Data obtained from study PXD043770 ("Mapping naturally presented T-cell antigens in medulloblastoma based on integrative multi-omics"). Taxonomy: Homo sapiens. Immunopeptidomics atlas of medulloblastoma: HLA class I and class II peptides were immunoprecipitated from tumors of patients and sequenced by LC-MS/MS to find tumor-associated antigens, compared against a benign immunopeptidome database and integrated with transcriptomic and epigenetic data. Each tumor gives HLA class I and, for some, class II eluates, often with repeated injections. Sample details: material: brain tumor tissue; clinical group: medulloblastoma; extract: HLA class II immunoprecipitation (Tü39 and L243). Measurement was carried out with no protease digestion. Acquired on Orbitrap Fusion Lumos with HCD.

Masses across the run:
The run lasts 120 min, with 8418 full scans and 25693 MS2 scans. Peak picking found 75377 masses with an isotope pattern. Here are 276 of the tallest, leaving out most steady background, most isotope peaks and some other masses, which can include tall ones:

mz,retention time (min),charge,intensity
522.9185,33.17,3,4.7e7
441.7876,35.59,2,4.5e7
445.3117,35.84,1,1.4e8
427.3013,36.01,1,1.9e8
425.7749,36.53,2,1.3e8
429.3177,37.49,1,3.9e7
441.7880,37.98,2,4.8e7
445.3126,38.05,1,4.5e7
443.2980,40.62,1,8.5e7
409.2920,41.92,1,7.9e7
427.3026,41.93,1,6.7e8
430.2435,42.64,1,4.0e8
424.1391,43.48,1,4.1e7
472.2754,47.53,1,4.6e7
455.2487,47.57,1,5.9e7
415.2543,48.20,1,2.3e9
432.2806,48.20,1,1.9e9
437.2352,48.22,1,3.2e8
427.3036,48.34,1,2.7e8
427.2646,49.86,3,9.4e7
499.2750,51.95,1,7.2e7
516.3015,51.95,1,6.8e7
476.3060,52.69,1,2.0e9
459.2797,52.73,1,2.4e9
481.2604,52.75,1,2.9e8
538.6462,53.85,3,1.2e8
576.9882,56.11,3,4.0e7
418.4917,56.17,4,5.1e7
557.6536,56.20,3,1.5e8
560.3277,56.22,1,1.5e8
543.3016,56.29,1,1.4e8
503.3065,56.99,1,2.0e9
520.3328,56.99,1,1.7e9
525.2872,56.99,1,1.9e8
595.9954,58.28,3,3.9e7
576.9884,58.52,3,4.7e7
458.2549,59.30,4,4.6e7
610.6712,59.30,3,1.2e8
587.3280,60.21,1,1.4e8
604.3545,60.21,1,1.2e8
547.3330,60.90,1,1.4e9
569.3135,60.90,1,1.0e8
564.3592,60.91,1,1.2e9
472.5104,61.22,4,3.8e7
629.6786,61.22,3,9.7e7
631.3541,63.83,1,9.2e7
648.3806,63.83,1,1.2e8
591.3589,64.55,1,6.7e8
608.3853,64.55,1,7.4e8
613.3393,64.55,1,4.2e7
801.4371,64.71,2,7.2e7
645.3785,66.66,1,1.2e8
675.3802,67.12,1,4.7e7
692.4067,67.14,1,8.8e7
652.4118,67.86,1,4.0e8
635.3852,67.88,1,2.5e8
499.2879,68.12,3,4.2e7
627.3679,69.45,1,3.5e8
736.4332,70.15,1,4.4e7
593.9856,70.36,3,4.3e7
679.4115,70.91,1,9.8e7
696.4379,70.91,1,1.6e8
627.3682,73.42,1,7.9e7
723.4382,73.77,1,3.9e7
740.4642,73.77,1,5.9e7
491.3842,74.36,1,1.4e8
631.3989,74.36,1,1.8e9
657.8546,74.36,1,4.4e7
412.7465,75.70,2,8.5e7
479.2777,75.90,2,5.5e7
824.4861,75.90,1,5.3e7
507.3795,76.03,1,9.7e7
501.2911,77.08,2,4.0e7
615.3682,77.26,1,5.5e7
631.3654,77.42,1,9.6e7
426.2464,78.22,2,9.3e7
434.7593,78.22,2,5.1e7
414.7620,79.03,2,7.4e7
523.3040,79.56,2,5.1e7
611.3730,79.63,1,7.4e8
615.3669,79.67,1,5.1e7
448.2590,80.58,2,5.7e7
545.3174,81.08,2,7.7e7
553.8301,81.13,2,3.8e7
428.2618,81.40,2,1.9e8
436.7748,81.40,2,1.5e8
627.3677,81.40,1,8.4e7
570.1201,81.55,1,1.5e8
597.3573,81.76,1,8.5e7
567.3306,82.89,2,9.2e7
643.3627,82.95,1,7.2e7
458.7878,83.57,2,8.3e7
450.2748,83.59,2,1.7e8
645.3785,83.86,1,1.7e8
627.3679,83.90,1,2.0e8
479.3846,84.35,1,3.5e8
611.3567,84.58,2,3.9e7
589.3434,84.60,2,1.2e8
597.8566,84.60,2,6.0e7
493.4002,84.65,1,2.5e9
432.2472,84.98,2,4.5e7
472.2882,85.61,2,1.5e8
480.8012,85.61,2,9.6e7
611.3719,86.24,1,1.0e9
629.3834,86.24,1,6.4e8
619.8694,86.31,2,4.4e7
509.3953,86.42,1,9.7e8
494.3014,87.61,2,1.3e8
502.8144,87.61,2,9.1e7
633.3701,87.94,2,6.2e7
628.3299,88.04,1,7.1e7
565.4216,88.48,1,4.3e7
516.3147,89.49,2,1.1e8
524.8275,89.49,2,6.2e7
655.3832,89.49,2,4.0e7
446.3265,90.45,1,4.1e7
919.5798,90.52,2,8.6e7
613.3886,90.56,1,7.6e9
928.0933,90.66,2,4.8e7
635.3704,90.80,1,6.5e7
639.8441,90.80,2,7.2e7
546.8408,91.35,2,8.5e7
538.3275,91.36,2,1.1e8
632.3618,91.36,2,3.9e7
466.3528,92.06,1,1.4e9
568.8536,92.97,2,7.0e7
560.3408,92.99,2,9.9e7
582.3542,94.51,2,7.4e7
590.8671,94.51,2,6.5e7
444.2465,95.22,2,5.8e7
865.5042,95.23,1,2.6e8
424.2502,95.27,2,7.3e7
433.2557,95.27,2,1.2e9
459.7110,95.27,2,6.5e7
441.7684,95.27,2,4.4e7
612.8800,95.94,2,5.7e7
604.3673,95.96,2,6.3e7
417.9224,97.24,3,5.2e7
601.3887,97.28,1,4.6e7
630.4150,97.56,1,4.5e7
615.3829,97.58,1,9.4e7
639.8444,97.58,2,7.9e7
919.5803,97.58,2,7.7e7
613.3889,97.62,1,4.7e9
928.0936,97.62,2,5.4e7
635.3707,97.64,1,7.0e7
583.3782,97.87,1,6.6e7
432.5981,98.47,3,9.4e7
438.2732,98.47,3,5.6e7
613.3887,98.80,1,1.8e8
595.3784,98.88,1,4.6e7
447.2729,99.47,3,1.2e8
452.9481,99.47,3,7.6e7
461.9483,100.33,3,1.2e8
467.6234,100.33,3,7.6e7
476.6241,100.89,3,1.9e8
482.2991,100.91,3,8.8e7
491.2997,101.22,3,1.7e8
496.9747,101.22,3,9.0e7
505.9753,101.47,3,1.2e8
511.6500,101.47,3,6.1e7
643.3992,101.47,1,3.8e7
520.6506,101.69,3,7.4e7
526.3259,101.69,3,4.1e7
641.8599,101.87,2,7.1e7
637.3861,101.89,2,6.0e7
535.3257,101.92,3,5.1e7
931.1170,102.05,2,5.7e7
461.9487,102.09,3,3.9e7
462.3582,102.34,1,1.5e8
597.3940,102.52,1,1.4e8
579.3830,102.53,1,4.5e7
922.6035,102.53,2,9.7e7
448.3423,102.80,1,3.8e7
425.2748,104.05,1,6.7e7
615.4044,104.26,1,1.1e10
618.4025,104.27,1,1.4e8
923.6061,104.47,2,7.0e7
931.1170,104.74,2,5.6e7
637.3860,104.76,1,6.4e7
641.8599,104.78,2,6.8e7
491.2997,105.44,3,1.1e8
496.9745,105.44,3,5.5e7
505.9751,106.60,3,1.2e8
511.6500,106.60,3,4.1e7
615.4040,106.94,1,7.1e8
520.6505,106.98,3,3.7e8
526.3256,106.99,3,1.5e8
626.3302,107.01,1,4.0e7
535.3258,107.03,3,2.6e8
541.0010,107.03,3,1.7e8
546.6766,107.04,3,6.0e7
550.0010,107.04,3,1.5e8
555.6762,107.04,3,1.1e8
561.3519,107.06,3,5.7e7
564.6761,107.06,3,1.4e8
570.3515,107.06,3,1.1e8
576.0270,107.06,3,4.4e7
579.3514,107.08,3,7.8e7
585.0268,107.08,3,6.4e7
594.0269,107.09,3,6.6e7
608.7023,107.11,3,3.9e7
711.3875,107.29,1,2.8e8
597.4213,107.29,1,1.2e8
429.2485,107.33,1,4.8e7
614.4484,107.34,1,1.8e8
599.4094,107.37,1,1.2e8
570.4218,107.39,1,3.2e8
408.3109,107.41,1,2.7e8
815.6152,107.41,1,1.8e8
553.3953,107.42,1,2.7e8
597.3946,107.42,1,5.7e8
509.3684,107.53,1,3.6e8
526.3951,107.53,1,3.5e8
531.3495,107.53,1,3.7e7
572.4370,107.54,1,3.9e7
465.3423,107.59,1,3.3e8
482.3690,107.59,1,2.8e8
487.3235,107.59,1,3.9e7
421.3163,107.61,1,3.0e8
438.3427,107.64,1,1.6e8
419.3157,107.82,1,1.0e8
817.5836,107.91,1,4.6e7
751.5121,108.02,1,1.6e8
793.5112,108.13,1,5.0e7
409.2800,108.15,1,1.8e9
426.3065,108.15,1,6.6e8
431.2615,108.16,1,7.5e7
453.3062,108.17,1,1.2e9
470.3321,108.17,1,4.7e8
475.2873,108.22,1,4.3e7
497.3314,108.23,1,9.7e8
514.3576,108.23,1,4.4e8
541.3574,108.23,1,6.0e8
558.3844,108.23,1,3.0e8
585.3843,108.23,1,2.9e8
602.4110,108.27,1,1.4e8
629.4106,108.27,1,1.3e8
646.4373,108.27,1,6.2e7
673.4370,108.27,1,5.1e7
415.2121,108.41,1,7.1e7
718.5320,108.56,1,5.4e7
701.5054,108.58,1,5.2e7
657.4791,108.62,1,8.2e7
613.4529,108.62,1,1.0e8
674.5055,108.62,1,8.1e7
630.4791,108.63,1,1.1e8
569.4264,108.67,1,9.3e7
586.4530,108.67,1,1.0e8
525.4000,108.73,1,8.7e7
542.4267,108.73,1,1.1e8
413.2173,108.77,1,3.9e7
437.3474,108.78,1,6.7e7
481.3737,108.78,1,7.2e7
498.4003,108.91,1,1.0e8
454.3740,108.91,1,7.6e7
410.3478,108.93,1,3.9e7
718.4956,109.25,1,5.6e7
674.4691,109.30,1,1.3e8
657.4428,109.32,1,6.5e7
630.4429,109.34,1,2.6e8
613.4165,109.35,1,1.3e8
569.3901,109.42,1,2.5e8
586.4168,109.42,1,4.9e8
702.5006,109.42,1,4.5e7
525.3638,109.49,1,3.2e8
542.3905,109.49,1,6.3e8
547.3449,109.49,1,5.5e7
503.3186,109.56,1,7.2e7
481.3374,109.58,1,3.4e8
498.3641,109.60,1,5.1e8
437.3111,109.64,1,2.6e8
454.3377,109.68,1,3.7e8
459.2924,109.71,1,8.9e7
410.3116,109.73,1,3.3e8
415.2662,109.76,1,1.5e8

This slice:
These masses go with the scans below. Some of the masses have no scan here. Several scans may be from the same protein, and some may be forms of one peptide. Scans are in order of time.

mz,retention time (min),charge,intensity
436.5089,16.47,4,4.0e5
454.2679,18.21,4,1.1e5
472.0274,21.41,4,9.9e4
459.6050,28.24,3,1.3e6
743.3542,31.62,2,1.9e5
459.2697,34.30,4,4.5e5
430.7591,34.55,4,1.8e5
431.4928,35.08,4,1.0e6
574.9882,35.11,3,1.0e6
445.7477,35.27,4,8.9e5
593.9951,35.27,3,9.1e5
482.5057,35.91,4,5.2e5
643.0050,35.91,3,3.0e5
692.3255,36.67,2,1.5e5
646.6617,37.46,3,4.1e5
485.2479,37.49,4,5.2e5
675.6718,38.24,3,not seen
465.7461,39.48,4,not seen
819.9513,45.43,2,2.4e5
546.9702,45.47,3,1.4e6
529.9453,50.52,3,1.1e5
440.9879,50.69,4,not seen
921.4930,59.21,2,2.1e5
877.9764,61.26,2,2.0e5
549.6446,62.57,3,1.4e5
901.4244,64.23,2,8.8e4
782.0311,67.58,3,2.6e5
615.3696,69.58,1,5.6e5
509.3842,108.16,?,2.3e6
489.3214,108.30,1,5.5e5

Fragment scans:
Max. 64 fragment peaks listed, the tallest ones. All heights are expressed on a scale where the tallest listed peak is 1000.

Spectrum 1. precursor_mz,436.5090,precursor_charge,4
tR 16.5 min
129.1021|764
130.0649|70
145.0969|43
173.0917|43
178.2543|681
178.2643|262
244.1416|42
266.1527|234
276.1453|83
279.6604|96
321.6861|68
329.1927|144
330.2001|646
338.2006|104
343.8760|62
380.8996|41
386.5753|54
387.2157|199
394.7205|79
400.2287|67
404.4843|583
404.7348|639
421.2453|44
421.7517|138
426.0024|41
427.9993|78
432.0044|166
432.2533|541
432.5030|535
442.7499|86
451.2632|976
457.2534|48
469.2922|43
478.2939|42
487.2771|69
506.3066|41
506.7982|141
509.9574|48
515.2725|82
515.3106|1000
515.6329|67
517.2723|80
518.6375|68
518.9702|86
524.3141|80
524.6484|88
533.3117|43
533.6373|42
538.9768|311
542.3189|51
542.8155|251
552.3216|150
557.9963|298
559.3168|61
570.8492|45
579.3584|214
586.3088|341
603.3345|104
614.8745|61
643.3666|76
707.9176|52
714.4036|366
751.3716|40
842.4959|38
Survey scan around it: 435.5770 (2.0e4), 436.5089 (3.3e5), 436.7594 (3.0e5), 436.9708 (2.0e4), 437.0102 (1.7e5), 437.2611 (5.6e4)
Fragment ions:
- y3 +ERK, 432.2533
- y5^2+ +AR, 330.2001
- y6^2+ +E, 394.7205
- y7^2+ +I, 451.2632
- y8^2+ +K, 515.3106
- y8^3+, 343.8760
- y9^2+ +K, 579.3584
- y9^3+, 386.5753
- y10^2+ +A, 614.8745
- y11^2+ +W, 707.9176
- y12^3+ +R, 524.3141
- y13^3+ +T, 557.9963
- b2 +AT, 173.0917
- b3 +R, 329.1927
- b4 +W, 515.2725
- b5 +A, 586.3088
- b6 +K, 714.4036
- b7 +K, 842.4959
- b7^2+, 421.7517
- b8^2+ +I, 478.2939
- b9^2+ +E, 542.8155
- y1-18, 129.1021
- y5-17^2+, 321.6861
- y7-17^2+, 442.7499
- y8-18^2+, 506.3066
- y8-17^2+, 506.7982
- y9-17^2+, 570.8492
- b8-18^2+, 469.2922
- a2, 145.0969
- a4, 487.2771
- precursor-18^4+, 432.0044
- internal RWAK, 542.3189
- y12^3+ isotope, 524.6484
First choice: ATRWAKKIEARERK [99%]
From: Large ribosomal subunit protein eL14 (RPL14, P50914)

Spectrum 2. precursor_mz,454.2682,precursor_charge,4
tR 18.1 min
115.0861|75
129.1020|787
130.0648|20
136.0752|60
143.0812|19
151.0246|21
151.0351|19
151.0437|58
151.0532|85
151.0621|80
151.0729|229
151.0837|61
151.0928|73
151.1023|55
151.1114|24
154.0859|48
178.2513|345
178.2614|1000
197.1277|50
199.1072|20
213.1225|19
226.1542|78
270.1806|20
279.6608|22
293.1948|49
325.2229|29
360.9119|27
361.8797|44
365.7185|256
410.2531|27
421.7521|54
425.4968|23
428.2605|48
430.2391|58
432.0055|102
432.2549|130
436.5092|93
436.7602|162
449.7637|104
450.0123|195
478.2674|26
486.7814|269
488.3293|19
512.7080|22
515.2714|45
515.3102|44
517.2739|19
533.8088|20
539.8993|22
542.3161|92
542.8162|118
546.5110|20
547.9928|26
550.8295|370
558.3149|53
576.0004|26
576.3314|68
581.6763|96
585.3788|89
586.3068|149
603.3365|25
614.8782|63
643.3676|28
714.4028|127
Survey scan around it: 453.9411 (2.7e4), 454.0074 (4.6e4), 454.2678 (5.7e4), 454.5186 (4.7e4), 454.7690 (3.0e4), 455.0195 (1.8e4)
Relative to scan 1, this peptide measures about 71.04 Da heavier. Shared peaks include scan 1's b4, b5, b6, b7^2+ and b9^2+. Shifted by that mass, divided by the ion's charge: scan 1's y5^2+ to 365.7185 (y6^2+ here), y6^2+ to 430.2391 (y7^2+ here), y7^2+ to 486.7814 (y8^2+ here), y8^2+ to 550.8295 (y9^2+ here), y9^2+ to 614.8782 (y10^2+ here).
Fragment ions:
- y6^2+, 365.7185
- y7^2+ +E, 430.2391
- y8^2+ +I, 486.7814
- y9^2+ +K, 550.8295
- y10^2+ +K, 614.8782
- y10^3+, 410.2531
- y13^3+ +RWA, 547.9928
- y14^3+ +T, 581.6763
- y14^4+, 436.5092
- b4, 515.2714
- b5 +A, 586.3068
- b6 +K, 714.4028
- b7^2+ +K, 421.7521
- b9^2+ +IE, 542.8162
- y8-17^2+, 478.2674
- y9-17^2+, 542.3161
- b9-18^2+, 533.8088
- a5, 558.3149
- precursor-18^4+, 449.7637
- precursor-17^4+, 450.0123
- y14^4+ isotope, 436.7602
First choice: ATRWAKKIEARERKA [99%]
From: Large ribosomal subunit protein eL14 (RPL14, P50914)

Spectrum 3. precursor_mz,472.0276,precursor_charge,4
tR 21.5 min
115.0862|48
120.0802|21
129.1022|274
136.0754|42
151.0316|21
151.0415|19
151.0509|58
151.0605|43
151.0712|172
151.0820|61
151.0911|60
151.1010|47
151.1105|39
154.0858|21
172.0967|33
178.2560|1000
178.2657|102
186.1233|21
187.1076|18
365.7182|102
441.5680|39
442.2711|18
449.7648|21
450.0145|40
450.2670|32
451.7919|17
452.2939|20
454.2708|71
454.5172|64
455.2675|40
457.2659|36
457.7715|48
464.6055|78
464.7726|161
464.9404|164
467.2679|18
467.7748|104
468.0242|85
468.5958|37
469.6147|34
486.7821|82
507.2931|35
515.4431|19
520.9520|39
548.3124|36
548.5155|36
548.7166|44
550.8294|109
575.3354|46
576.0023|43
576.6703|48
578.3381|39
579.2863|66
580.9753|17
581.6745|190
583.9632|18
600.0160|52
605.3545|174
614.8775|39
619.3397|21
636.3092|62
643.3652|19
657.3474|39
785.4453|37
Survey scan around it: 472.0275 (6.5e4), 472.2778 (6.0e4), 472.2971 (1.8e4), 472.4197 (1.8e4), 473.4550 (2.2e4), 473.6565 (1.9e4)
Against scan 2, this peptide measures about 71.04 Da heavier. Recurring here: scan 2's y6^2+, y8^2+, y9^2+, y10^2+ and y14^3+. Moved by the same mass, divided by the ion's charge: that scan's b5 to 657.3474 (b6 here), b6 to 785.4453 (b7 here), b7^2+ to 457.2659 (b8^2+ here), b9^2+ to 578.3381 (b10^2+ here), y14^4+ to 454.2708 (y15^4+ here).
Fragment ions:
- y6^2+, 365.7182
- y8^2+ +IE, 486.7821
- y9^2+ +K, 550.8294
- y10^2+ +K, 614.8775
- y14^3+, 581.6745
- y15^3+ +A, 605.3545
- y15^4+, 454.2708
- b6, 657.3474
- b7 +K, 785.4453
- b8^2+ +K, 457.2659
- b10^2+ +IE, 578.3381
- a2, 115.0862
- precursor-17^4+, 467.7748
- y15^4+ isotope, 454.5172
- precursor-17^4+ isotope, 468.0242
First choice: AATRWAKKIEARERKA [90%]
From: Large ribosomal subunit protein eL14 (RPL14, P50914)

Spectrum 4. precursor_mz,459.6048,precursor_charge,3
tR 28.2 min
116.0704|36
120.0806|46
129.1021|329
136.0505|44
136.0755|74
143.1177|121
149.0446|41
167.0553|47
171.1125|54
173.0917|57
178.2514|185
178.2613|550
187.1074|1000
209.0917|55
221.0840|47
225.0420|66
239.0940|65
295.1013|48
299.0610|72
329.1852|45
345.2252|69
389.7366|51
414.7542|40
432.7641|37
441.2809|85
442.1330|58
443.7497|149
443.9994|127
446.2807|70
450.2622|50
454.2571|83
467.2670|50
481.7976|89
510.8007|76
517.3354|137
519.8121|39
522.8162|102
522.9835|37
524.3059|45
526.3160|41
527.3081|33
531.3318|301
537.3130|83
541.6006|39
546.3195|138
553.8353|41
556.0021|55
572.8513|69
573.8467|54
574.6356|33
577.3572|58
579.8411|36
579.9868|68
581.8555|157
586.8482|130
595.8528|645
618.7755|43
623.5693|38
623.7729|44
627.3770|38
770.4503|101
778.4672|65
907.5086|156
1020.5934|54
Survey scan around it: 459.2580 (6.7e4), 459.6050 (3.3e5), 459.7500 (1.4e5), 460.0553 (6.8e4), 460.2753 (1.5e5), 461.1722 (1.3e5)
Fragment ions:
- y2 +PA, 187.1074
- b2 +GL, 171.1125
- b5 +IHR, 577.3572
- b9^2+, 481.7976
- b10^2+ +V, 531.3318
- b11^2+ +E, 595.8528
- b10-17^2+, 522.8162
- b11-18^2+, 586.8482
- a2, 143.1177
First choice: GLIHRKTVGVEPA [90%]
From: Large ribosomal subunit protein eL28 (RPL28, P46779)

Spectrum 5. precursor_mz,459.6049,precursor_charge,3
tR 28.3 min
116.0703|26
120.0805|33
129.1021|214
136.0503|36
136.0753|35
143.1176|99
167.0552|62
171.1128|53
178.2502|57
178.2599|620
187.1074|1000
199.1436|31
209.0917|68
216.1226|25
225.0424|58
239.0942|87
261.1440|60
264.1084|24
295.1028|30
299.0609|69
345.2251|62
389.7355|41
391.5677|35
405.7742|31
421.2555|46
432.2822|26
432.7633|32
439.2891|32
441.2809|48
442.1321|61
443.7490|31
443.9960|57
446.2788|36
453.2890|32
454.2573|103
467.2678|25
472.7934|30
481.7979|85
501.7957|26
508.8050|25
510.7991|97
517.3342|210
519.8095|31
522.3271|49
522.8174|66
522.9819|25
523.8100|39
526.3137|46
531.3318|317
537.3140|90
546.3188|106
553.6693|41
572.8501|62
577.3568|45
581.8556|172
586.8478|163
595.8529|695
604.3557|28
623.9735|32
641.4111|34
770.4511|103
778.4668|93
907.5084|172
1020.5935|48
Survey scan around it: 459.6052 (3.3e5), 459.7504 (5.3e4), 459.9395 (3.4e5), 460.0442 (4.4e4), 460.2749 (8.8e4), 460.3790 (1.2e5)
Same precursor as scan 4 and at about the same time. The peaks in common include that scan's b2, b5, b9^2+, b10^2+, b11^2+ and y2.
Fragment ions:
- y2 +PA, 187.1074
- b2 +GL, 171.1128
- b4 +IH, 421.2555
- b5 +R, 577.3568
- b8^2+ +KTV, 453.2890
- b9^2+ +G, 481.7979
- b10^2+ +V, 531.3318
- b11^2+ +E, 595.8529
- b9-18^2+, 472.7934
- b10-18^2+, 522.3271
- b10-17^2+, 522.8174
- b11-18^2+, 586.8478
- a2, 143.1176
First choice: GLIHRKTVGVEPA [99%]
From: Large ribosomal subunit protein eL28 (RPL28, P46779)

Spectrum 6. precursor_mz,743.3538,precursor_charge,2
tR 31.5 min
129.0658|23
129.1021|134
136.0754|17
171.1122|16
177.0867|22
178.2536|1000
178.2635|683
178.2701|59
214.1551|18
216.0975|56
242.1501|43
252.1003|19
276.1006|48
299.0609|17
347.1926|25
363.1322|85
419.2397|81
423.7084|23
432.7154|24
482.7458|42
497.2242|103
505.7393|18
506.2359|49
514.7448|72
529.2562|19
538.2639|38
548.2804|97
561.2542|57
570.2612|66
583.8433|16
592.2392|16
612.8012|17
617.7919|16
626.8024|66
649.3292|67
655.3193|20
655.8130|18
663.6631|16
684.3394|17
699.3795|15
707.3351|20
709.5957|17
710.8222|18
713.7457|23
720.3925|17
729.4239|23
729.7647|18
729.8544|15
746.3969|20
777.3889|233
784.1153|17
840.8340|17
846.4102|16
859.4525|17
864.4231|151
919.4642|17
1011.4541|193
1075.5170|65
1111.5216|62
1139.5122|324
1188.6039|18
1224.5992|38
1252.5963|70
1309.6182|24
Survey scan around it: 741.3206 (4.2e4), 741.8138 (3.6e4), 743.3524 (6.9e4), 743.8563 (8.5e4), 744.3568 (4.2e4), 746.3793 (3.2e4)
Fragment ions:
- y2 +AS, 177.0867
- y4 +IG, 347.1926
- b3 +RYV, 419.2397
- b4 +E, 548.2804
- b5 +T, 649.3292
- b6 +Q, 777.3889
- b7 +S, 864.4231
- b7^2+, 432.7154
- b8 +M(+15.99), 1011.4541
- b8^2+, 506.2359
- b9 +Q, 1139.5122
- b9^2+, 570.2612
- b10 +I, 1252.5963
- b10^2+, 626.8024
- b11 +G, 1309.6182
- b11^2+, 655.3193
- y3-18, 216.0975
- b7-18, 846.4102
- b7-18^2+, 423.7084
- b8-18^2+, 497.2242
- b9-64, 1075.5170
- b9-18^2+, 561.2542
- b10-64, 1188.6039
- b10-18^2+, 617.7919
- a9, 1111.5216
- a10, 1224.5992
- internal IGA, 242.1501
- internal QSM(+15.99), 363.1322
- Imm-Y, 136.0754
First choice: RYVETQSM(+15.99)QIGAS [99%]
From: Reelin (RELN, P78509)

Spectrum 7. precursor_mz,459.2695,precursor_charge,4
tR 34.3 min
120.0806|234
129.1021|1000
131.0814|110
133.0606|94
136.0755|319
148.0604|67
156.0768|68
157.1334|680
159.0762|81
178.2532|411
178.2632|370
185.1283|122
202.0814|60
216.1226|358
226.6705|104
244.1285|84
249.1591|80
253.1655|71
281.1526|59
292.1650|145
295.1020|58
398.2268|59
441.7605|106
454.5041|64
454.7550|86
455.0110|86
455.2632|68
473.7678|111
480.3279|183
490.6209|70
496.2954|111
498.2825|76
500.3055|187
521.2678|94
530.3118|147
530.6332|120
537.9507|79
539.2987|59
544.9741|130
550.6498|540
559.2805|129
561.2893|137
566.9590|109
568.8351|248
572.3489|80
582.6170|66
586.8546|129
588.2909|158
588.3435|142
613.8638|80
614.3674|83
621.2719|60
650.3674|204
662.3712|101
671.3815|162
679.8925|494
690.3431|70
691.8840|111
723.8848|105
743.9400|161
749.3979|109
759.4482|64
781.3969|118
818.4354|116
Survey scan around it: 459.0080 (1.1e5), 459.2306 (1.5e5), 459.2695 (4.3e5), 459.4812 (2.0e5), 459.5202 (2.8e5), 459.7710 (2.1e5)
Fragment ions:
- y1 +N, 133.0606
- y2^2+ +K, 131.0814
- y5^2+ +GKD, 281.1526
- y6 +E, 690.3431
- y7 +K, 818.4354
- y8^2+ +K, 473.7678
- y9^2+ +L, 530.3118
- y10^2+ +L, 586.8546
- y11^2+ +W, 679.8925
- y12^2+ +K, 743.9400
- y12^3+, 496.2954
- y13^3+ +Y, 550.6498
- y14^3+ +L, 588.3435
- b2 +AL, 185.1283
- b5 +YKW, 662.3712
- y2-17, 244.1285
- y11-17^2+, 671.3815
- b8-17^2+, 500.3055
- a2, 157.1334
- precursor-17^4+, 455.0110
- internal YK, 292.1650
- Imm-Y, 136.0755
- precursor-17^4+ isotope, 455.2632
First choice: ALYKWLLKKEGKDKN [99%]
From: Nuclear receptor coactivator 4 (NCOA4, Q13772)

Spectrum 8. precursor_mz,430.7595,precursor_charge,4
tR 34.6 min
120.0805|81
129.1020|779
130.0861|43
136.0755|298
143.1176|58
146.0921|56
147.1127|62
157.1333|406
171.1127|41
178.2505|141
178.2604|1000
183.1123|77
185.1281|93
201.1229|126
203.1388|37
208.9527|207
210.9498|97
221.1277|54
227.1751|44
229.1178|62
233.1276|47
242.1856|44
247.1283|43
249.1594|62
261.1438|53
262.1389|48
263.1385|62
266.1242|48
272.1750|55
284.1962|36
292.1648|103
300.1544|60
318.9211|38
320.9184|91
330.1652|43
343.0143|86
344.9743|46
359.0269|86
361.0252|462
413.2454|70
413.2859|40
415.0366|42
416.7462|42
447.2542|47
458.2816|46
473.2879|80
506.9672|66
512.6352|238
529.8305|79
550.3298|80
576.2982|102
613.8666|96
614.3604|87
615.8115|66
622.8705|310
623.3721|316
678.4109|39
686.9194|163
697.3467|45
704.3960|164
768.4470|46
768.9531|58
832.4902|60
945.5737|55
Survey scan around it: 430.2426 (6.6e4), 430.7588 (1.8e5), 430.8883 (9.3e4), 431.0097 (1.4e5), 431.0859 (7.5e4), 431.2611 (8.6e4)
Compared with scan 7, the neutral mass is about 114.04 Da lighter. Recurring here: that scan's b2. Moved by the same mass, divided by the ion's charge: scan 7's y6 to 576.2982 (y5 here), y7 to 704.3960 (y6 here), y8^2+ to 416.7462 (y7^2+ here), y9^2+ to 473.2879 (y8^2+ here), y10^2+ to 529.8305 (y9^2+ here).
Fragment ions:
- y1 +K, 147.1127
- y2 +D, 262.1389
- y4 +GK, 447.2542
- y5 +E, 576.2982
- y6 +K, 704.3960
- y7 +K, 832.4902
- y7^2+, 416.7462
- y8 +L, 945.5737
- y8^2+, 473.2879
- y9^2+ +L, 529.8305
- y10^2+ +W, 622.8705
- y11^2+ +K, 686.9194
- y11^3+, 458.2816
- y12^2+ +Y, 768.4470
- y12^3+, 512.6352
- y13^3+ +L, 550.3298
- b2 +AL, 185.1281
- y1-18, 129.1020
- y1-17, 130.0861
- y10-18^2+, 613.8666
- y10-17^2+, 614.3604
- y11-17^2+, 678.4109
- a2, 157.1333
- Imm-Y, 136.0755
- y10^2+ isotope, 623.3721
- y12^2+ isotope, 768.9531
First choice: ALYKWLLKKEGKDK [99%]
From: Nuclear receptor coactivator 4 (NCOA4, Q13772)

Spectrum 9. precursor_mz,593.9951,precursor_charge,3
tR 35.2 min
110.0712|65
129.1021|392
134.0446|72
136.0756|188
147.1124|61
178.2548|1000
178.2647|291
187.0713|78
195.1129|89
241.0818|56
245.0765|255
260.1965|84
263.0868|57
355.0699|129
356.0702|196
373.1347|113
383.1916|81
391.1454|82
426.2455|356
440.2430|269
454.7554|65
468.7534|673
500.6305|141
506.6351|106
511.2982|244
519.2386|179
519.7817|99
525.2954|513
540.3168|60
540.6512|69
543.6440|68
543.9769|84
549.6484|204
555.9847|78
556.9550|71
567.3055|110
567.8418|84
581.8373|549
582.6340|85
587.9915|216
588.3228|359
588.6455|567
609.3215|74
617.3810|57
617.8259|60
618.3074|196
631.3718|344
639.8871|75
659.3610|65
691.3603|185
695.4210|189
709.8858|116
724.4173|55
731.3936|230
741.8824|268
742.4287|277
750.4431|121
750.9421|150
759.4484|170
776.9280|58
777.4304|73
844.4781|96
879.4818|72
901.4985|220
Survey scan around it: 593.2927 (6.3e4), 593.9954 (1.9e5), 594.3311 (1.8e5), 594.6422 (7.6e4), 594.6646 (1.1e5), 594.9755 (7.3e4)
Fragment ions:
- y1 +D, 134.0446
- y2 +E, 263.0868
- y3 +Q, 391.1454
- y4 +K, 519.2386
- y5 +V, 618.3074
- y6 +L, 731.3936
- y7 +L, 844.4781
- y8 +G, 901.4985
- y9^2+ +H, 519.7817
- y14^2+, 776.9280
- b9, 879.4818
- b9^2+, 440.2430
- b10^2+ +G, 468.7534
- b11^2+ +L, 525.2954
- b12^2+ +L, 581.8373
- b13^2+ +V, 631.3718
- b14^2+ +K, 695.4210
- b15^2+ +Q, 759.4484
- y2-18, 245.0765
- y3-18, 373.1347
- b15-18^2+, 750.4431
- b15-17^2+, 750.9421
- precursor-18^3+, 587.9915
- precursor-17^3+, 588.3228
- Imm-H, 110.0712
- y14^2+ isotope, 777.4304
First choice: GGIVRTGTHGLLVKQED [99%]
From: Alpha-2-macroglobulin (A2M, P01023)

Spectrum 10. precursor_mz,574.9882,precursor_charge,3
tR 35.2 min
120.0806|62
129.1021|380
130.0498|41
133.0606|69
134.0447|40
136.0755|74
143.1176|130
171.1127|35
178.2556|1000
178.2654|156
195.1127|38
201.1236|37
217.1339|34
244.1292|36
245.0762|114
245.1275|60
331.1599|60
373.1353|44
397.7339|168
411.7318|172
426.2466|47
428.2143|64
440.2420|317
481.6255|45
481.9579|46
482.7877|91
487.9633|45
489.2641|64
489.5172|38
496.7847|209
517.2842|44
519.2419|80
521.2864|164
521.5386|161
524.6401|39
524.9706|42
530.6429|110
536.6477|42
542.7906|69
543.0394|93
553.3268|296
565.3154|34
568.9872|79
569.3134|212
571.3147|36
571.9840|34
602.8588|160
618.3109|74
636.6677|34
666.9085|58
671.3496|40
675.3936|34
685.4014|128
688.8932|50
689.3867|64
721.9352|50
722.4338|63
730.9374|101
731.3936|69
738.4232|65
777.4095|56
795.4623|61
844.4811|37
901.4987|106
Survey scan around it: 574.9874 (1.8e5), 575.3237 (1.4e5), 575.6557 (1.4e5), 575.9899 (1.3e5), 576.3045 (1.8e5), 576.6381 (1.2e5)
Relative to scan 9, this peptide measures about 57.02 Da lighter. The peaks in common include that scan's y1, y4, y5, y6, y7 and y8. Moved by the same mass, divided by the ion's charge: that scan's b9^2+ to 411.7318 (b8^2+ here), b10^2+ to 440.2420 (b9^2+ here), b11^2+ to 496.7847 (b10^2+ here), b12^2+ to 553.3268 (b11^2+ here), b13^2+ to 602.8588 (b12^2+ here).
Fragment ions:
- y1 +D, 134.0447
- y4 +KQE, 519.2419
- y5 +V, 618.3109
- y6 +L, 731.3936
- y7 +L, 844.4811
- y8 +G, 901.4987
- b2 +GI, 171.1127
- b7, 685.4014
- b8^2+ +H, 411.7318
- b9^2+ +G, 440.2420
- b10^2+ +L, 496.7847
- b11^2+ +L, 553.3268
- b12^2+ +V, 602.8588
- b13^2+ +K, 666.9085
- b14^2+ +Q, 730.9374
- b15^2+ +E, 795.4623
- y2-18, 245.0762
- y3-18, 373.1353
- b14-18^2+, 721.9352
- a2, 143.1176
- precursor-18^3+, 568.9872
- precursor-17^3+, 569.3134
- b14-18^2+ isotope, 722.4338
First choice: GIVRTGTHGLLVKQED [99%]
From: Alpha-2-macroglobulin (A2M, P01023)

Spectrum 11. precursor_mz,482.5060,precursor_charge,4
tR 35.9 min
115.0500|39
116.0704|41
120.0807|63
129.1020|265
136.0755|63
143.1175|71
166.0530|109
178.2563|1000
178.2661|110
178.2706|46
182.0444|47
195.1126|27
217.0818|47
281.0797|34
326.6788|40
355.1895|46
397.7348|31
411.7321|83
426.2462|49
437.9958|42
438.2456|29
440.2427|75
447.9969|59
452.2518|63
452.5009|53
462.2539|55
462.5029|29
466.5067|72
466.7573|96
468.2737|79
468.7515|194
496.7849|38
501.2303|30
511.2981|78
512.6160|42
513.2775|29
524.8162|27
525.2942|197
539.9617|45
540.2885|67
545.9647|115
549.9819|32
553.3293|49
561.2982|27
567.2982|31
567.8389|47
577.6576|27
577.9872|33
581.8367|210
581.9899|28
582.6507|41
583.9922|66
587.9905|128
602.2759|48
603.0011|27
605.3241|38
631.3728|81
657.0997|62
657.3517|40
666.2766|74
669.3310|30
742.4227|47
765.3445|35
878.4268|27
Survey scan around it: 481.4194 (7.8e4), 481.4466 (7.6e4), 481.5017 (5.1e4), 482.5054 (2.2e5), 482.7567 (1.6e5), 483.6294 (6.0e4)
Against scan 9, this peptide measures about 147.03 Da heavier. Recurring here: that scan's b9^2+, b10^2+, b11^2+, b12^2+ and b13^2+. Shifted by that mass: that scan's y1 to 281.0797 (y2 here), y4 to 666.2766 (y5 here), y5 to 765.3445 (y6 here), y6 to 878.4268 (y7 here).
Fragment ions:
- y1 +M(+15.99), 166.0530
- y2 +D, 281.0797
- y5 +KQE, 666.2766
- y6 +V, 765.3445
- y7 +L, 878.4268
- y15^3+, 567.2982
- b2 +GG, 115.0500
- b8, 742.4227
- b9^2+ +H, 440.2427
- b10^2+ +G, 468.7515
- b11^2+ +L, 525.2942
- b12^2+ +L, 581.8367
- b13^2+ +V, 631.3728
- b17^3+, 587.9905
- y2-64, 217.0818
- y5-64, 602.2759
- precursor-64^4+, 466.5067
- internal KQED, 501.2303
- precursor-64^4+ isotope, 466.7573
First choice: GGIVRTGTHGLLVKQEDM(+15.99) [99%]
From: Alpha-2-macroglobulin (A2M, P01023)

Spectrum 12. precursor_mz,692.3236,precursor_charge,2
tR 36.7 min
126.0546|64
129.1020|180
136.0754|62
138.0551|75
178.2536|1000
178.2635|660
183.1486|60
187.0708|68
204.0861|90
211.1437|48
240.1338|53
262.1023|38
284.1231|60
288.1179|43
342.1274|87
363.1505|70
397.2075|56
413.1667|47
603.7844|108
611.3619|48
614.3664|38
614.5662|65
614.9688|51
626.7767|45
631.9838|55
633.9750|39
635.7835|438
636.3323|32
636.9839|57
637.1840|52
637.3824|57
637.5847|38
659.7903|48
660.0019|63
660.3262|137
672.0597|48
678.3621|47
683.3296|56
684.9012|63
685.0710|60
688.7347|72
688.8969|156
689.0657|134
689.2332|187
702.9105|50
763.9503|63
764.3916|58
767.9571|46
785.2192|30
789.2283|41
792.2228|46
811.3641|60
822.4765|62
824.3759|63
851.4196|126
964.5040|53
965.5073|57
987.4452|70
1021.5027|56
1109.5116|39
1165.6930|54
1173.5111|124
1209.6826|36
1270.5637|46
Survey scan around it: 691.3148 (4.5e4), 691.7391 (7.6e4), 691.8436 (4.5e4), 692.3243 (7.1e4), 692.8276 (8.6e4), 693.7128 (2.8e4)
Fragment ions:
- y3 +GEG, 262.1023
- y4 +T, 363.1505
- y8, 824.3759
- y9 +Y, 987.4452
- y11 +GE, 1173.5111
- y12 +P, 1270.5637
- y12^2+, 635.7835
- b2 +LP, 211.1437
- b4 +GE, 397.2075
- b9, 1021.5027
- y2-18, 187.0708
- y11-64, 1109.5116
- y12-64^2+, 603.7844
- y12-18^2+, 626.7767
- a2, 183.1486
- precursor-64^2+, 660.3262
- internal PGE, 284.1231
- internal TGE, 288.1179
- Imm-Y, 136.0754
First choice: LPGEYSM(+15.99)KVTGEG [98%]
From: Alpha-2-macroglobulin (A2M, P01023)

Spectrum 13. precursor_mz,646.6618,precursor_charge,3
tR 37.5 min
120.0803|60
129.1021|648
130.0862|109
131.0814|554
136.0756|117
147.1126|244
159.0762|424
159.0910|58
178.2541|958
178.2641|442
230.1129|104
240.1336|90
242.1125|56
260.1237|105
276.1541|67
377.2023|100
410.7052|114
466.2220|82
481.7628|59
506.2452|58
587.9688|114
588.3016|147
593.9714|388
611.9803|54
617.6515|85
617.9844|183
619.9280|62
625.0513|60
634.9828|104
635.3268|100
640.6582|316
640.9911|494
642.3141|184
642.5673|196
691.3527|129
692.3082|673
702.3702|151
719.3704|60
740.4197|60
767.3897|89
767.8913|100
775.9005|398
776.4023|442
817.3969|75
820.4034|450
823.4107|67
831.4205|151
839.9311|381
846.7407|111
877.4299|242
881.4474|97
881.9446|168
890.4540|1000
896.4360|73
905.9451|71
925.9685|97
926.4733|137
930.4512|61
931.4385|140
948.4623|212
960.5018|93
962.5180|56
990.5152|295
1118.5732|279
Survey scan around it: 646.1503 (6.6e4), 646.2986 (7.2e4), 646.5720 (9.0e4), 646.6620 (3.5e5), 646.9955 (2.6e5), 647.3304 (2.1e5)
Fragment ions:
- y1 +K, 147.1126
- y2 +E, 276.1541
- y3 +T, 377.2023
- y4 +E, 506.2452
- y6 +GE, 692.3082
- y7 +K, 820.4034
- y7^2+, 410.7052
- y8 +Q, 948.4623
- y11^2+ +RWI, 702.3702
- y12^2+ +F, 775.9005
- y13^2+ +Q, 839.9311
- y14^2+ +T, 890.4540
- y14^3+, 593.9714
- y15^2+ +A, 925.9685
- y15^3+, 617.6515
- b2 +SA, 159.0762
- b3 +T, 260.1237
- b6 +QFR, 691.3527
- b7 +W, 877.4299
- b8 +I, 990.5152
- b9 +Q, 1118.5732
- b15^2+, 896.4360
- y1-18, 129.1021
- y1-17, 130.0862
- y8-18, 930.4512
- y8-17, 931.4385
- y8-17^2+, 466.2220
- y12-17^2+, 767.3897
- y13-17^2+, 831.4205
- y14-18^2+, 881.4474
- y14-17^2+, 881.9446
- b3-18, 242.1125
- a2, 131.0814
- a8, 962.5180
- precursor-18^3+, 640.6582
- precursor-17^3+, 640.9911
- internal TQ, 230.1129
- Imm-F, 120.0803
- Imm-W, 159.0910
- y15^3+ isotope, 617.9844
- y12-17^2+ isotope, 767.8913
- y12^2+ isotope, 776.4023
- y15^2+ isotope, 926.4733
First choice: SATQFRWIQKGEETEK [99%]
From: Reelin (RELN, P78509)

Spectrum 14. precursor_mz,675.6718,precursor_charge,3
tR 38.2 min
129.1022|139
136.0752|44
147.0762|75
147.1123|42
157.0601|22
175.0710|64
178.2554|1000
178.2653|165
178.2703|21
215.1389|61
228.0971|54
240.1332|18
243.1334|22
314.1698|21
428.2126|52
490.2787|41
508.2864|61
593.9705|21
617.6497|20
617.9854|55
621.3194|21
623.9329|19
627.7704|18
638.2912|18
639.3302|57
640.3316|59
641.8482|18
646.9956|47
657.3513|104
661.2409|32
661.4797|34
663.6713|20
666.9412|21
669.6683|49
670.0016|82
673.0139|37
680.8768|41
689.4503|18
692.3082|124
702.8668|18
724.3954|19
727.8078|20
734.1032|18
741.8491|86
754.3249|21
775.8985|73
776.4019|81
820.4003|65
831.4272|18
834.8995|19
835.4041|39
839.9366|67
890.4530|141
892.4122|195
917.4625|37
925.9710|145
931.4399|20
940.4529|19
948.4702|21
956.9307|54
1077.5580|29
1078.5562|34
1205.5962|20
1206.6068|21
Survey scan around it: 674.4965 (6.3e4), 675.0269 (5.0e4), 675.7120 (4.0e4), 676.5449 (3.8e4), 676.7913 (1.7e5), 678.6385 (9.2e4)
Compared with scan 13, the neutral mass is about 87.03 Da heavier. Recurring here: scan 13's y7, y8, y12^2+, y13^2+, y14^2+, y14^3+, y15^2+ and y15^3+. Moved by the same mass: scan 13's b8 to 1077.5580 (b9 here), b9 to 1205.5962 (b10 here).
Fragment ions:
- y1 +K, 147.1123
- y6, 692.3082
- y7 +K, 820.4003
- y8 +Q, 948.4702
- y12^2+, 775.8985
- y13^2+ +Q, 839.9366
- y14^2+ +T, 890.4530
- y14^3+, 593.9705
- y15^2+ +A, 925.9710
- y15^3+, 617.6497
- b2 +SS, 175.0710
- b9, 1077.5580
- b10 +Q, 1205.5962
- y1-18, 129.1022
- y8-17, 931.4399
- y15-17^2+, 917.4625
- b2-18, 157.0601
- b3-18, 228.0971
- a2, 147.0762
- precursor-18^3+, 669.6683
- precursor-17^3+, 670.0016
- y12^2+ isotope, 776.4019
- b9 isotope, 1078.5562
- b10 isotope, 1206.6068
First choice: SSATQFRWIQKGEETEK [99%]
From: Reelin (RELN, P78509)

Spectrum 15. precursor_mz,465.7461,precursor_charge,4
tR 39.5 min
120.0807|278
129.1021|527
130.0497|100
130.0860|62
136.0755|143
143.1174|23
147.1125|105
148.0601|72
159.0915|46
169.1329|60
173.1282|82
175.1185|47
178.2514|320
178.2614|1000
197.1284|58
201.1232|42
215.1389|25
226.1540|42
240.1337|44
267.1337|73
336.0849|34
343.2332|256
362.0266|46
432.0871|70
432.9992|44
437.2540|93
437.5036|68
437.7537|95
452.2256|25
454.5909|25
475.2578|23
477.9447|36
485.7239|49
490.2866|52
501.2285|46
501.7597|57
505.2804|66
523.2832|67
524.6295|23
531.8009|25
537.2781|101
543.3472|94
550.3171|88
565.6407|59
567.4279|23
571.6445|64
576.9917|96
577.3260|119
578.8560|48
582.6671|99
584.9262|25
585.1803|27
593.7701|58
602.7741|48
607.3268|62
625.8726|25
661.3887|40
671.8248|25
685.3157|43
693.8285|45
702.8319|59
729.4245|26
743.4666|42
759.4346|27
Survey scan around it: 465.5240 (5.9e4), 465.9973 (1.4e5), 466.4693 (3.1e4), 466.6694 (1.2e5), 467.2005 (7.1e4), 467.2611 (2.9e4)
Fragment ions:
- y1 +K, 147.1125
- y3 +PV, 343.2332
- y5 +SI, 543.3472
- y7 +SI, 743.4666
- b4, 501.2285
- b8^2+, 485.7239
- b10^2+ +FS, 602.7741
- b12^2+ +IS, 702.8319
- y1-18, 129.1021
- y1-17, 130.0860
- y8-17^2+, 437.2540
- b2-17, 240.1337
- b2-18^2+, 120.0807
- b10-18^2+, 593.7701
- b12-18^2+, 693.8285
- y8-17^2+ isotope, 437.7537
First choice: KQEDM(+15.99)KGHFSISIPVK [99%]
From: Alpha-2-macroglobulin (A2M, P01023)

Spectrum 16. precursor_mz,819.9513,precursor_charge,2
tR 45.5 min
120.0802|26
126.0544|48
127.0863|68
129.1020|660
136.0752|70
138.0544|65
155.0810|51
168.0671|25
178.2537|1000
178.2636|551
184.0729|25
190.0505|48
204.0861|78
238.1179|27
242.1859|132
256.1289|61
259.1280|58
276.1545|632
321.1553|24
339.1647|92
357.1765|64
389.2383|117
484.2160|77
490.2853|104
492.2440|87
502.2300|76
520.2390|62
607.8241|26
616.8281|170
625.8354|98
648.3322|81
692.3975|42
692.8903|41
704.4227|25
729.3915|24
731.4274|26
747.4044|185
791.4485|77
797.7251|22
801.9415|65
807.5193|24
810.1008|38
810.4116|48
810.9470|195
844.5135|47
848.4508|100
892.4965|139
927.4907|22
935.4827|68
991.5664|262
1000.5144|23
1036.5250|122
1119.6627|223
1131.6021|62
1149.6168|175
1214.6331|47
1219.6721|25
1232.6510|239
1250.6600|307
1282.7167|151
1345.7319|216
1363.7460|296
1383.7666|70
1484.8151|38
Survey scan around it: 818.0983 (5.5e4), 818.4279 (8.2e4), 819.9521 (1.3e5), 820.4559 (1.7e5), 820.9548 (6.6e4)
Fragment ions:
- y2 +KE, 276.1545
- y3 +I, 389.2383
- y4 +T, 490.2853
- y6 +TL, 704.4227
- y7 +S, 791.4485
- y8 +T, 892.4965
- y9 +V, 991.5664
- y10 +K, 1119.6627
- y11 +Y, 1282.7167
- y12 +T, 1383.7666
- y13 +T, 1484.8151
- b2 +GP, 155.0810
- b3 +T, 256.1289
- b4 +T, 357.1765
- b5 +Y, 520.2390
- b6 +K, 648.3322
- b7 +V, 747.4044
- b8 +T, 848.4508
- b9 +S, 935.4827
- b10 +T, 1036.5250
- b11 +L, 1149.6168
- b12 +T, 1250.6600
- b12^2+, 625.8354
- b13 +I, 1363.7460
- y2-17, 259.1280
- b3-18, 238.1179
- b4-18, 339.1647
- b5-18, 502.2300
- b7-18, 729.3915
- b11-18, 1131.6021
- b12-18, 1232.6510
- b12-18^2+, 616.8281
- b13-18, 1345.7319
- a2, 127.0863
- a5, 492.2440
- precursor-18^2+, 810.9470
- internal IK, 242.1859
- Imm-Y, 136.0752
First choice: GPTTYKVTSTLTIKE [99%]
From: Immunoglobulin heavy constant mu (IGHM, P01871) (or a close relative)

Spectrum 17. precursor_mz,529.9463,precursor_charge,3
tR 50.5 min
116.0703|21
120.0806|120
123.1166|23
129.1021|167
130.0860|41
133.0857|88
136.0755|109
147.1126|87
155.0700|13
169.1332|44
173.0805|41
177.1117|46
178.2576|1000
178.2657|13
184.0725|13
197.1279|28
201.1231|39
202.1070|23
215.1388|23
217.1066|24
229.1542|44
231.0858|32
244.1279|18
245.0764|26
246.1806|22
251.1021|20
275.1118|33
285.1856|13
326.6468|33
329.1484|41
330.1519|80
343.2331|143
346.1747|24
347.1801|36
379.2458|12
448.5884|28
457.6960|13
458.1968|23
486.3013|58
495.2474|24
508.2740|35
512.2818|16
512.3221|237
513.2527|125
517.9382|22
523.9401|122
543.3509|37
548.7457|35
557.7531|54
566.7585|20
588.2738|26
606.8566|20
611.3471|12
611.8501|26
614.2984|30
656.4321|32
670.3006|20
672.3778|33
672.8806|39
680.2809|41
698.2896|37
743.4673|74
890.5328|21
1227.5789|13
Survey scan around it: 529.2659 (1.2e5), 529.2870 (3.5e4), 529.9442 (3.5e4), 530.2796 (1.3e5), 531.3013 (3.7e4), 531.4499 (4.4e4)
Compared with scan 15, this peptide measures about 272.14 Da lighter. Shared peaks include scan 15's y1, y3, y5 and y7. Shifted by that mass, divided by the ion's charge: scan 15's b12^2+ to 566.7585 (b10^2+ here).
Fragment ions:
- y1 +K, 147.1126
- y2 +V, 246.1806
- y3 +P, 343.2331
- y5 +SI, 543.3509
- y6 +I, 656.4321
- y7 +S, 743.4673
- y8 +F, 890.5328
- y11^2+ +KGH, 606.8566
- y12^2+ +M, 672.3778
- y12^3+, 448.5884
- b2 +ED, 245.0764
- b6, 698.2896
- b10^2+, 566.7585
- y1-18, 129.1021
- y1-17, 130.0860
- y2-17, 229.1542
- b6-18, 680.2809
- b8-18^2+, 457.6960
- b10-18^2+, 557.7531
- b11-18, 1227.5789
- b11-18^2+, 614.2984
- a6, 670.3006
- precursor-18^3+, 523.9401
- Imm-F, 120.0806
- y12^2+ isotope, 672.8806
First choice: EDMKGHFSISIPVK [99%]
From: Alpha-2-macroglobulin (A2M, P01023)

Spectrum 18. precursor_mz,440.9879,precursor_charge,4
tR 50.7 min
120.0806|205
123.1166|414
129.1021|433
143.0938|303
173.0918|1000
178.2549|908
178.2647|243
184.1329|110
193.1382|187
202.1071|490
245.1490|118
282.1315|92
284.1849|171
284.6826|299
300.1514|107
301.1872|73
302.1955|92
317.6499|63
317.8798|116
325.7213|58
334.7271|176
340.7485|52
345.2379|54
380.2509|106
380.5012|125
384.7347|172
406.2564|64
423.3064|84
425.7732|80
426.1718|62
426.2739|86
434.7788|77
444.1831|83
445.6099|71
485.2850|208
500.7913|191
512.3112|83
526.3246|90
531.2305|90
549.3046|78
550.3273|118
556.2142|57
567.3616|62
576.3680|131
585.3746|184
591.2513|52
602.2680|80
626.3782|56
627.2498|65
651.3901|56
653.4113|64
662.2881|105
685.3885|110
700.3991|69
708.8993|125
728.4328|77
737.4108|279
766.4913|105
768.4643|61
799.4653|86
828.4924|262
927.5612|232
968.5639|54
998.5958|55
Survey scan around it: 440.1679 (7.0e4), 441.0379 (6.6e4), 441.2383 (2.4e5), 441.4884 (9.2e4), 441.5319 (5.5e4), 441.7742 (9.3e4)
Fragment ions:
- y2 +PG, 173.0918
- y3 +K, 301.1872
- y9^2+, 500.7913
- y10^2+ +V, 550.3273
- y15^3+, 549.3046
- b4, 444.1831
- b5 +F, 591.2513
- b6 +A, 662.2881
- b4-18, 426.1718
- Imm-F, 120.0806
First choice: DGDRFAVTRDLTLKPG [90%]
From: Reelin (RELN, P78509)

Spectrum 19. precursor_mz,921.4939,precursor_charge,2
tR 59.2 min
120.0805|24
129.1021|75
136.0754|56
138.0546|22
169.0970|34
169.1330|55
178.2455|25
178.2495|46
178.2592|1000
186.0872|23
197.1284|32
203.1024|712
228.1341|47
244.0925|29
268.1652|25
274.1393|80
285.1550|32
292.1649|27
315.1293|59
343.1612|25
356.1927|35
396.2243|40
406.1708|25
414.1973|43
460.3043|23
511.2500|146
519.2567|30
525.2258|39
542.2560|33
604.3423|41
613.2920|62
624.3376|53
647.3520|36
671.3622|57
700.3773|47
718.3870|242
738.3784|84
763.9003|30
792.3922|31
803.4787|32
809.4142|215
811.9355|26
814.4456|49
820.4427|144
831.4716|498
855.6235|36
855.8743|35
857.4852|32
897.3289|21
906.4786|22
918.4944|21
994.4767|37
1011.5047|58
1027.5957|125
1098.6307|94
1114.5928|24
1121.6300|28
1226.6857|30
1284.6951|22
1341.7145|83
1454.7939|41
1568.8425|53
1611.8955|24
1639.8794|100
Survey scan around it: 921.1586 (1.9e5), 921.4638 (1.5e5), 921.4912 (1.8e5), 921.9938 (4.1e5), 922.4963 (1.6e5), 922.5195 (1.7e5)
Fragment ions:
- y2 +PS, 203.1024
- y3 +A, 274.1393
- y10, 1011.5047
- b2 +LN, 228.1341
- b3 +G, 285.1550
- b4 +A, 356.1927
- b5 +Y, 519.2567
- b6 +K, 647.3520
- b7 +A, 718.3870
- b8 +I, 831.4716
- b10 +PV, 1027.5957
- b11 +A, 1098.6307
- b12 +Q, 1226.6857
- b13 +D, 1341.7145
- b13^2+, 671.3622
- b14 +L, 1454.7939
- b15 +N, 1568.8425
- b16 +A, 1639.8794
- b16^2+, 820.4427
- y10-17, 994.4767
- b7-18, 700.3773
- b8-17, 814.4456
- b16-17^2+, 811.9355
- a8, 803.4787
- internal AP, 169.0970
- internal PV-28, 169.1330
- internal NA, 186.0872
- internal PV, 197.1284
- internal QD, 244.0925
- internal PVA, 268.1652
- internal YK, 292.1649
- internal AQD, 315.1293
- internal DLN, 343.1612
- internal PVAQ, 396.2243
- internal NGAY, 406.1708
- internal VAQD, 414.1973
- internal PVAQD, 511.2500
- internal PVAQDL, 624.3376
- Imm-Y, 136.0754
First choice: LNGAYKAIPVAQDLNAPS [99%]
From: Osteopontin (SPP1, P10451)

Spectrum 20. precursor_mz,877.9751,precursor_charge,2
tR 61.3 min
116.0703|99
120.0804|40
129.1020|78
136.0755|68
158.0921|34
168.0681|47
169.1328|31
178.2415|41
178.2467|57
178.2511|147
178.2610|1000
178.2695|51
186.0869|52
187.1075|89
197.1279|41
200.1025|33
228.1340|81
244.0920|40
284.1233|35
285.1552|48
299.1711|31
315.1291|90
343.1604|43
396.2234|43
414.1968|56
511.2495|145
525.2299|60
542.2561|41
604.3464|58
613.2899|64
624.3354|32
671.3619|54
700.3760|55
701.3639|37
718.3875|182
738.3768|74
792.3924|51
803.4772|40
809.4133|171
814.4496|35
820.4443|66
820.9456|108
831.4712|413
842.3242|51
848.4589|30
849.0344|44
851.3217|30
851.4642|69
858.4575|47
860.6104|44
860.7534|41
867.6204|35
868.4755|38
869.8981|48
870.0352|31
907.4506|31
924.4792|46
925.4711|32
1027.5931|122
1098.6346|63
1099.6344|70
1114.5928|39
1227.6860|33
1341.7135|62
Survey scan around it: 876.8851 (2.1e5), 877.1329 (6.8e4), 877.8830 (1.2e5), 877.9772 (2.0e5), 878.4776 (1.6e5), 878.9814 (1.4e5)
Compared with scan 19, this peptide measures about 87.04 Da lighter. Shared peaks include that scan's b3, b7, b8, b10, b11, b13, b13^2+ and b16^2+. Moved by the same mass: that scan's y3 to 187.1075 (y2 here), y10 to 924.4792 (y9 here).
Fragment ions:
- y1 +P, 116.0703
- y2 +A, 187.1075
- y9, 924.4792
- y13^2+, 700.3760
- b2 +LN, 228.1340
- b3 +G, 285.1552
- b7, 718.3875
- b8 +I, 831.4712
- b10 +PV, 1027.5931
- b11 +A, 1098.6346
- b13 +QD, 1341.7135
- b13^2+, 671.3619
- b16^2+ +LNA, 820.4443
- y3-17, 284.1233
- y4-18, 396.2234
- y5-18, 511.2495
- y8-18, 809.4133
- y9-17, 907.4506
- b7-17, 701.3639
- b8-17, 814.4496
- a8, 803.4772
- internal VAQ, 299.1711
- internal AQD, 315.1291
- internal DLN, 343.1604
- internal VAQD, 414.1968
- internal PVAQDL, 624.3354
- Imm-Y, 136.0755
- b16^2+ isotope, 820.9456
- b11 isotope, 1099.6344
First choice: LNGAYKAIPVAQDLNAP [99%]
From: Osteopontin (SPP1, P10451)

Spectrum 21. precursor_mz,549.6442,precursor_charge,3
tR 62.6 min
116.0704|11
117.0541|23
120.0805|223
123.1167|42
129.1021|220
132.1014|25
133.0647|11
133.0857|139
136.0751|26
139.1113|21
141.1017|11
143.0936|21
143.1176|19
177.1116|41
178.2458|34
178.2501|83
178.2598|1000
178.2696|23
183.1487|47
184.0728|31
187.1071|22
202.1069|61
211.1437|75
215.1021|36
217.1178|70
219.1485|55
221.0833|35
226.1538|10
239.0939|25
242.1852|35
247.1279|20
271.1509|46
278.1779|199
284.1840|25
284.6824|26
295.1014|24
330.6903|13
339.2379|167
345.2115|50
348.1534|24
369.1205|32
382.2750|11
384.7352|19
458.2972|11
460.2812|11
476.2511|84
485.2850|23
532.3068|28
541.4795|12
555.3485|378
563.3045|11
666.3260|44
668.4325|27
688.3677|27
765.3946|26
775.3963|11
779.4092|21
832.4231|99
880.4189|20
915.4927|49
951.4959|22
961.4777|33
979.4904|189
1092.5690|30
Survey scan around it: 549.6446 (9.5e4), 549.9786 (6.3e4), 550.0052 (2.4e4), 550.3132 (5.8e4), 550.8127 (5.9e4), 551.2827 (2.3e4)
Fragment ions:
- y2 +PT, 217.1178
- y3 +K, 345.2115
- y4 +L, 458.2972
- y5 +P, 555.3485
- y5^2+, 278.1779
- y6 +I, 668.4325
- b2 +VD, 215.1021
- b6, 688.3677
- b7 +S, 775.3963
- b8 +G, 832.4231
- b9 +F, 979.4904
- b10 +I, 1092.5690
- b9-64, 915.4927
- b9-18, 961.4777
- a2, 187.1071
- a9, 951.4959
- internal PLK, 339.2379
- Imm-F, 120.0805
First choice: VDVKM(+15.99)VSGFIPLKPT [99%]
From: Alpha-2-macroglobulin (A2M, P01023) (or a close relative)

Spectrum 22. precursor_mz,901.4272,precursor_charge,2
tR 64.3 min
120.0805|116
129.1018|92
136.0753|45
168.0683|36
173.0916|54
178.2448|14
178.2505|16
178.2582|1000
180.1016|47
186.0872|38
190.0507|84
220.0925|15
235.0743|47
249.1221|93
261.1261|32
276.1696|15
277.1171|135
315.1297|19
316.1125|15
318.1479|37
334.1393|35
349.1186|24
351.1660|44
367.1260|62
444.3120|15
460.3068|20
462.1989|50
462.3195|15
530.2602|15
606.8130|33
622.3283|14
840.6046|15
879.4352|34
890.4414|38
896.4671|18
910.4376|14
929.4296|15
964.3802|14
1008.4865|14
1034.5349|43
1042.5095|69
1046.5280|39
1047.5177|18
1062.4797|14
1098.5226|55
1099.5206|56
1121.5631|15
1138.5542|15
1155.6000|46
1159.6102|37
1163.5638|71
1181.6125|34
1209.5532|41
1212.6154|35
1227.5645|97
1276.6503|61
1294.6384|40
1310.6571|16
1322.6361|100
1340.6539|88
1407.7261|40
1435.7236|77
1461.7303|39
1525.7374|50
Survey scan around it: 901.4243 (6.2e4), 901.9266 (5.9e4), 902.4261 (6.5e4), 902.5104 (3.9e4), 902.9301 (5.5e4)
Fragment ions:
- y3 +SGG, 220.0925
- y4 +M(+15.99), 367.1260
- y8, 896.4671
- y10 +SD, 1098.5226
- y11 +E, 1227.5645
- y12 +L, 1340.6539
- y14 +GQ, 1525.7374
- b2 +FE, 277.1171
- b3 +G, 334.1393
- b4 +Q, 462.1989
- b9, 1062.4797
- b10 +F, 1209.5532
- b11 +L, 1322.6361
- b12 +L, 1435.7236
- y4-18, 349.1186
- y8-17, 879.4352
- y11-64, 1163.5638
- y12-64, 1276.6503
- y14-64, 1461.7303
- a2, 249.1221
- a11, 1294.6384
- a12, 1407.7261
- internal EGQ, 315.1297
- Imm-F, 120.0805
- y10 isotope, 1099.5206
First choice: FEGQLESDRFLLM(+15.99)SGG [99%]
From: Reelin (RELN, P78509)

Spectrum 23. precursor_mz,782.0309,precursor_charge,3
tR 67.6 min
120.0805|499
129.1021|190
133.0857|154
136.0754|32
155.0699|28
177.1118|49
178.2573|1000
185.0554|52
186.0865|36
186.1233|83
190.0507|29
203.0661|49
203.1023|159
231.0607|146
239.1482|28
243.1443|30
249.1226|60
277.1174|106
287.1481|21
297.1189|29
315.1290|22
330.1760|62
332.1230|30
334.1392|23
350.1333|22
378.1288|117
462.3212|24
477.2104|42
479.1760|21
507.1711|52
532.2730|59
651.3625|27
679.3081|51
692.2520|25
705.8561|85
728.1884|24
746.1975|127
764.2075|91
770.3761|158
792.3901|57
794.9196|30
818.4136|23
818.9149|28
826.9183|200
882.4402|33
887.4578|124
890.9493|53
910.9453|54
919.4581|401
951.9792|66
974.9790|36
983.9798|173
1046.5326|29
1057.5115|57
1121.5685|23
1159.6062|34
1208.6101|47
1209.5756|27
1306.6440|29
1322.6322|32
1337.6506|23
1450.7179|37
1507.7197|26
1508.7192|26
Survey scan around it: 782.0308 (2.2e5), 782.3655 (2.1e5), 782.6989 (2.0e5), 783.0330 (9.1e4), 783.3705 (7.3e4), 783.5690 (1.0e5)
Fragment ions:
- y2 +PS, 203.1023
- y6, 532.2730
- y7 +M(+15.99), 679.3081
- y8 +L, 792.3901
- y13^2+, 705.8561
- y14^2+ +E, 770.3761
- y15^2+ +L, 826.9183
- y16^2+ +Q, 890.9493
- y17^2+ +G, 919.4581
- y18^2+ +E, 983.9798
- y19^2+ +F, 1057.5115
- b2 +DD, 231.0607
- b3 +F, 378.1288
- b4 +E, 507.1711
- b6 +GQ, 692.2520
- y9-18, 887.4578
- y12-17, 1306.6440
- y15-64^2+, 794.9196
- y16-17^2+, 882.4402
- y17-17^2+, 910.9453
- y18-64^2+, 951.9792
- y18-18^2+, 974.9790
- a2, 203.0661
- a3, 350.1333
- a4, 479.1760
- internal GQ, 186.0865
- internal GK, 186.1233
- internal GGK, 243.1443
- internal FE-28, 249.1226
- internal FE, 277.1174
- internal EGQ-18, 297.1189
- internal EGQ, 315.1290
- internal SGGK, 330.1760
- internal FEG, 334.1392
- Imm-F, 120.0805
First choice: DDFEGQLESDRFLLM(+15.99)SGGKPS [99%]
From: Reelin (RELN, P78509)

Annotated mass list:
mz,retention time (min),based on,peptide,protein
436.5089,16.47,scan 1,ATRWAKKIEARERK,RPL14
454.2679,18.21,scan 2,ATRWAKKIEARERKA,RPL14
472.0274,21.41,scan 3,AATRWAKKIEARERKA,RPL14
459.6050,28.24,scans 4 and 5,GLIHRKTVGVEPA,RPL28
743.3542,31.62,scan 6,RYVETQSM(+15.99)QIGAS,RELN
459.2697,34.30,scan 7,ALYKWLLKKEGKDKN,NCOA4
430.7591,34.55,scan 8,ALYKWLLKKEGKDK,NCOA4
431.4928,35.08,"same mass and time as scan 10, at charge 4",GIVRTGTHGLLVKQED,A2M
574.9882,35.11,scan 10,GIVRTGTHGLLVKQED,A2M
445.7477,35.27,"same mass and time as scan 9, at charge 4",GGIVRTGTHGLLVKQED,A2M
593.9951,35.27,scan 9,GGIVRTGTHGLLVKQED,A2M
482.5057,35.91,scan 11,GGIVRTGTHGLLVKQEDM(+15.99),A2M
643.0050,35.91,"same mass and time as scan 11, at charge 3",GGIVRTGTHGLLVKQEDM(+15.99),A2M
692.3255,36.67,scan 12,LPGEYSM(+15.99)KVTGEG,A2M
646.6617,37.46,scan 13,SATQFRWIQKGEETEK,RELN
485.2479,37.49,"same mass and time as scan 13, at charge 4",SATQFRWIQKGEETEK,RELN
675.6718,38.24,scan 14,SSATQFRWIQKGEETEK,RELN
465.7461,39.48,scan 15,KQEDM(+15.99)KGHFSISIPVK,A2M
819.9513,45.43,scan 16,GPTTYKVTSTLTIKE,IGHM (or a close relative)
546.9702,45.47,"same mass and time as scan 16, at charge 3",GPTTYKVTSTLTIKE,IGHM (or a close relative)
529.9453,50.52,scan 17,EDMKGHFSISIPVK,A2M
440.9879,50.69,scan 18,DGDRFAVTRDLTLKPG,RELN
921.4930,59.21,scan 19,LNGAYKAIPVAQDLNAPS,SPP1
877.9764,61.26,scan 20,LNGAYKAIPVAQDLNAP,SPP1
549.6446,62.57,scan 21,VDVKM(+15.99)VSGFIPLKPT,A2M (or a close relative)
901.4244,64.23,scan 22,FEGQLESDRFLLM(+15.99)SGG,RELN
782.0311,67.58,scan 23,DDFEGQLESDRFLLM(+15.99)SGGKPS,RELN
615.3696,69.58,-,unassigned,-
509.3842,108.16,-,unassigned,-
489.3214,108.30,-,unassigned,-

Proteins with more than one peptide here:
- Scans 1, 2 and 3: 3 peptides of Large ribosomal subunit protein eL14 (RPL14, P50914). These scans cover residues 87-102 of its 215 residues.
- Scans 6, 13, 14, 18, 22 and 23: 6 peptides of Reelin (RELN, P78509). These scans cover residues 913-925, 1283-1298, 2171-2191 and 3201-3217 of its 3460 residues.
- Scans 7 and 8: 2 peptides of Nuclear receptor coactivator 4 (NCOA4, Q13772). These scans cover residues 426-440 of its 614 residues.
- Scans 9, 10, 11, 12, 15, 17 and 21: 7 peptides of Alpha-2-macroglobulin (A2M, P01023). These scans cover residues 503-531, 1308-1320 and 1381-1395 of its 1474 residues. 1 of the peptides could also come from a close relative.
- Scans 19 and 20: 2 peptides of Osteopontin (SPP1, P10451). These scans cover residues 198-215 of its 314 residues.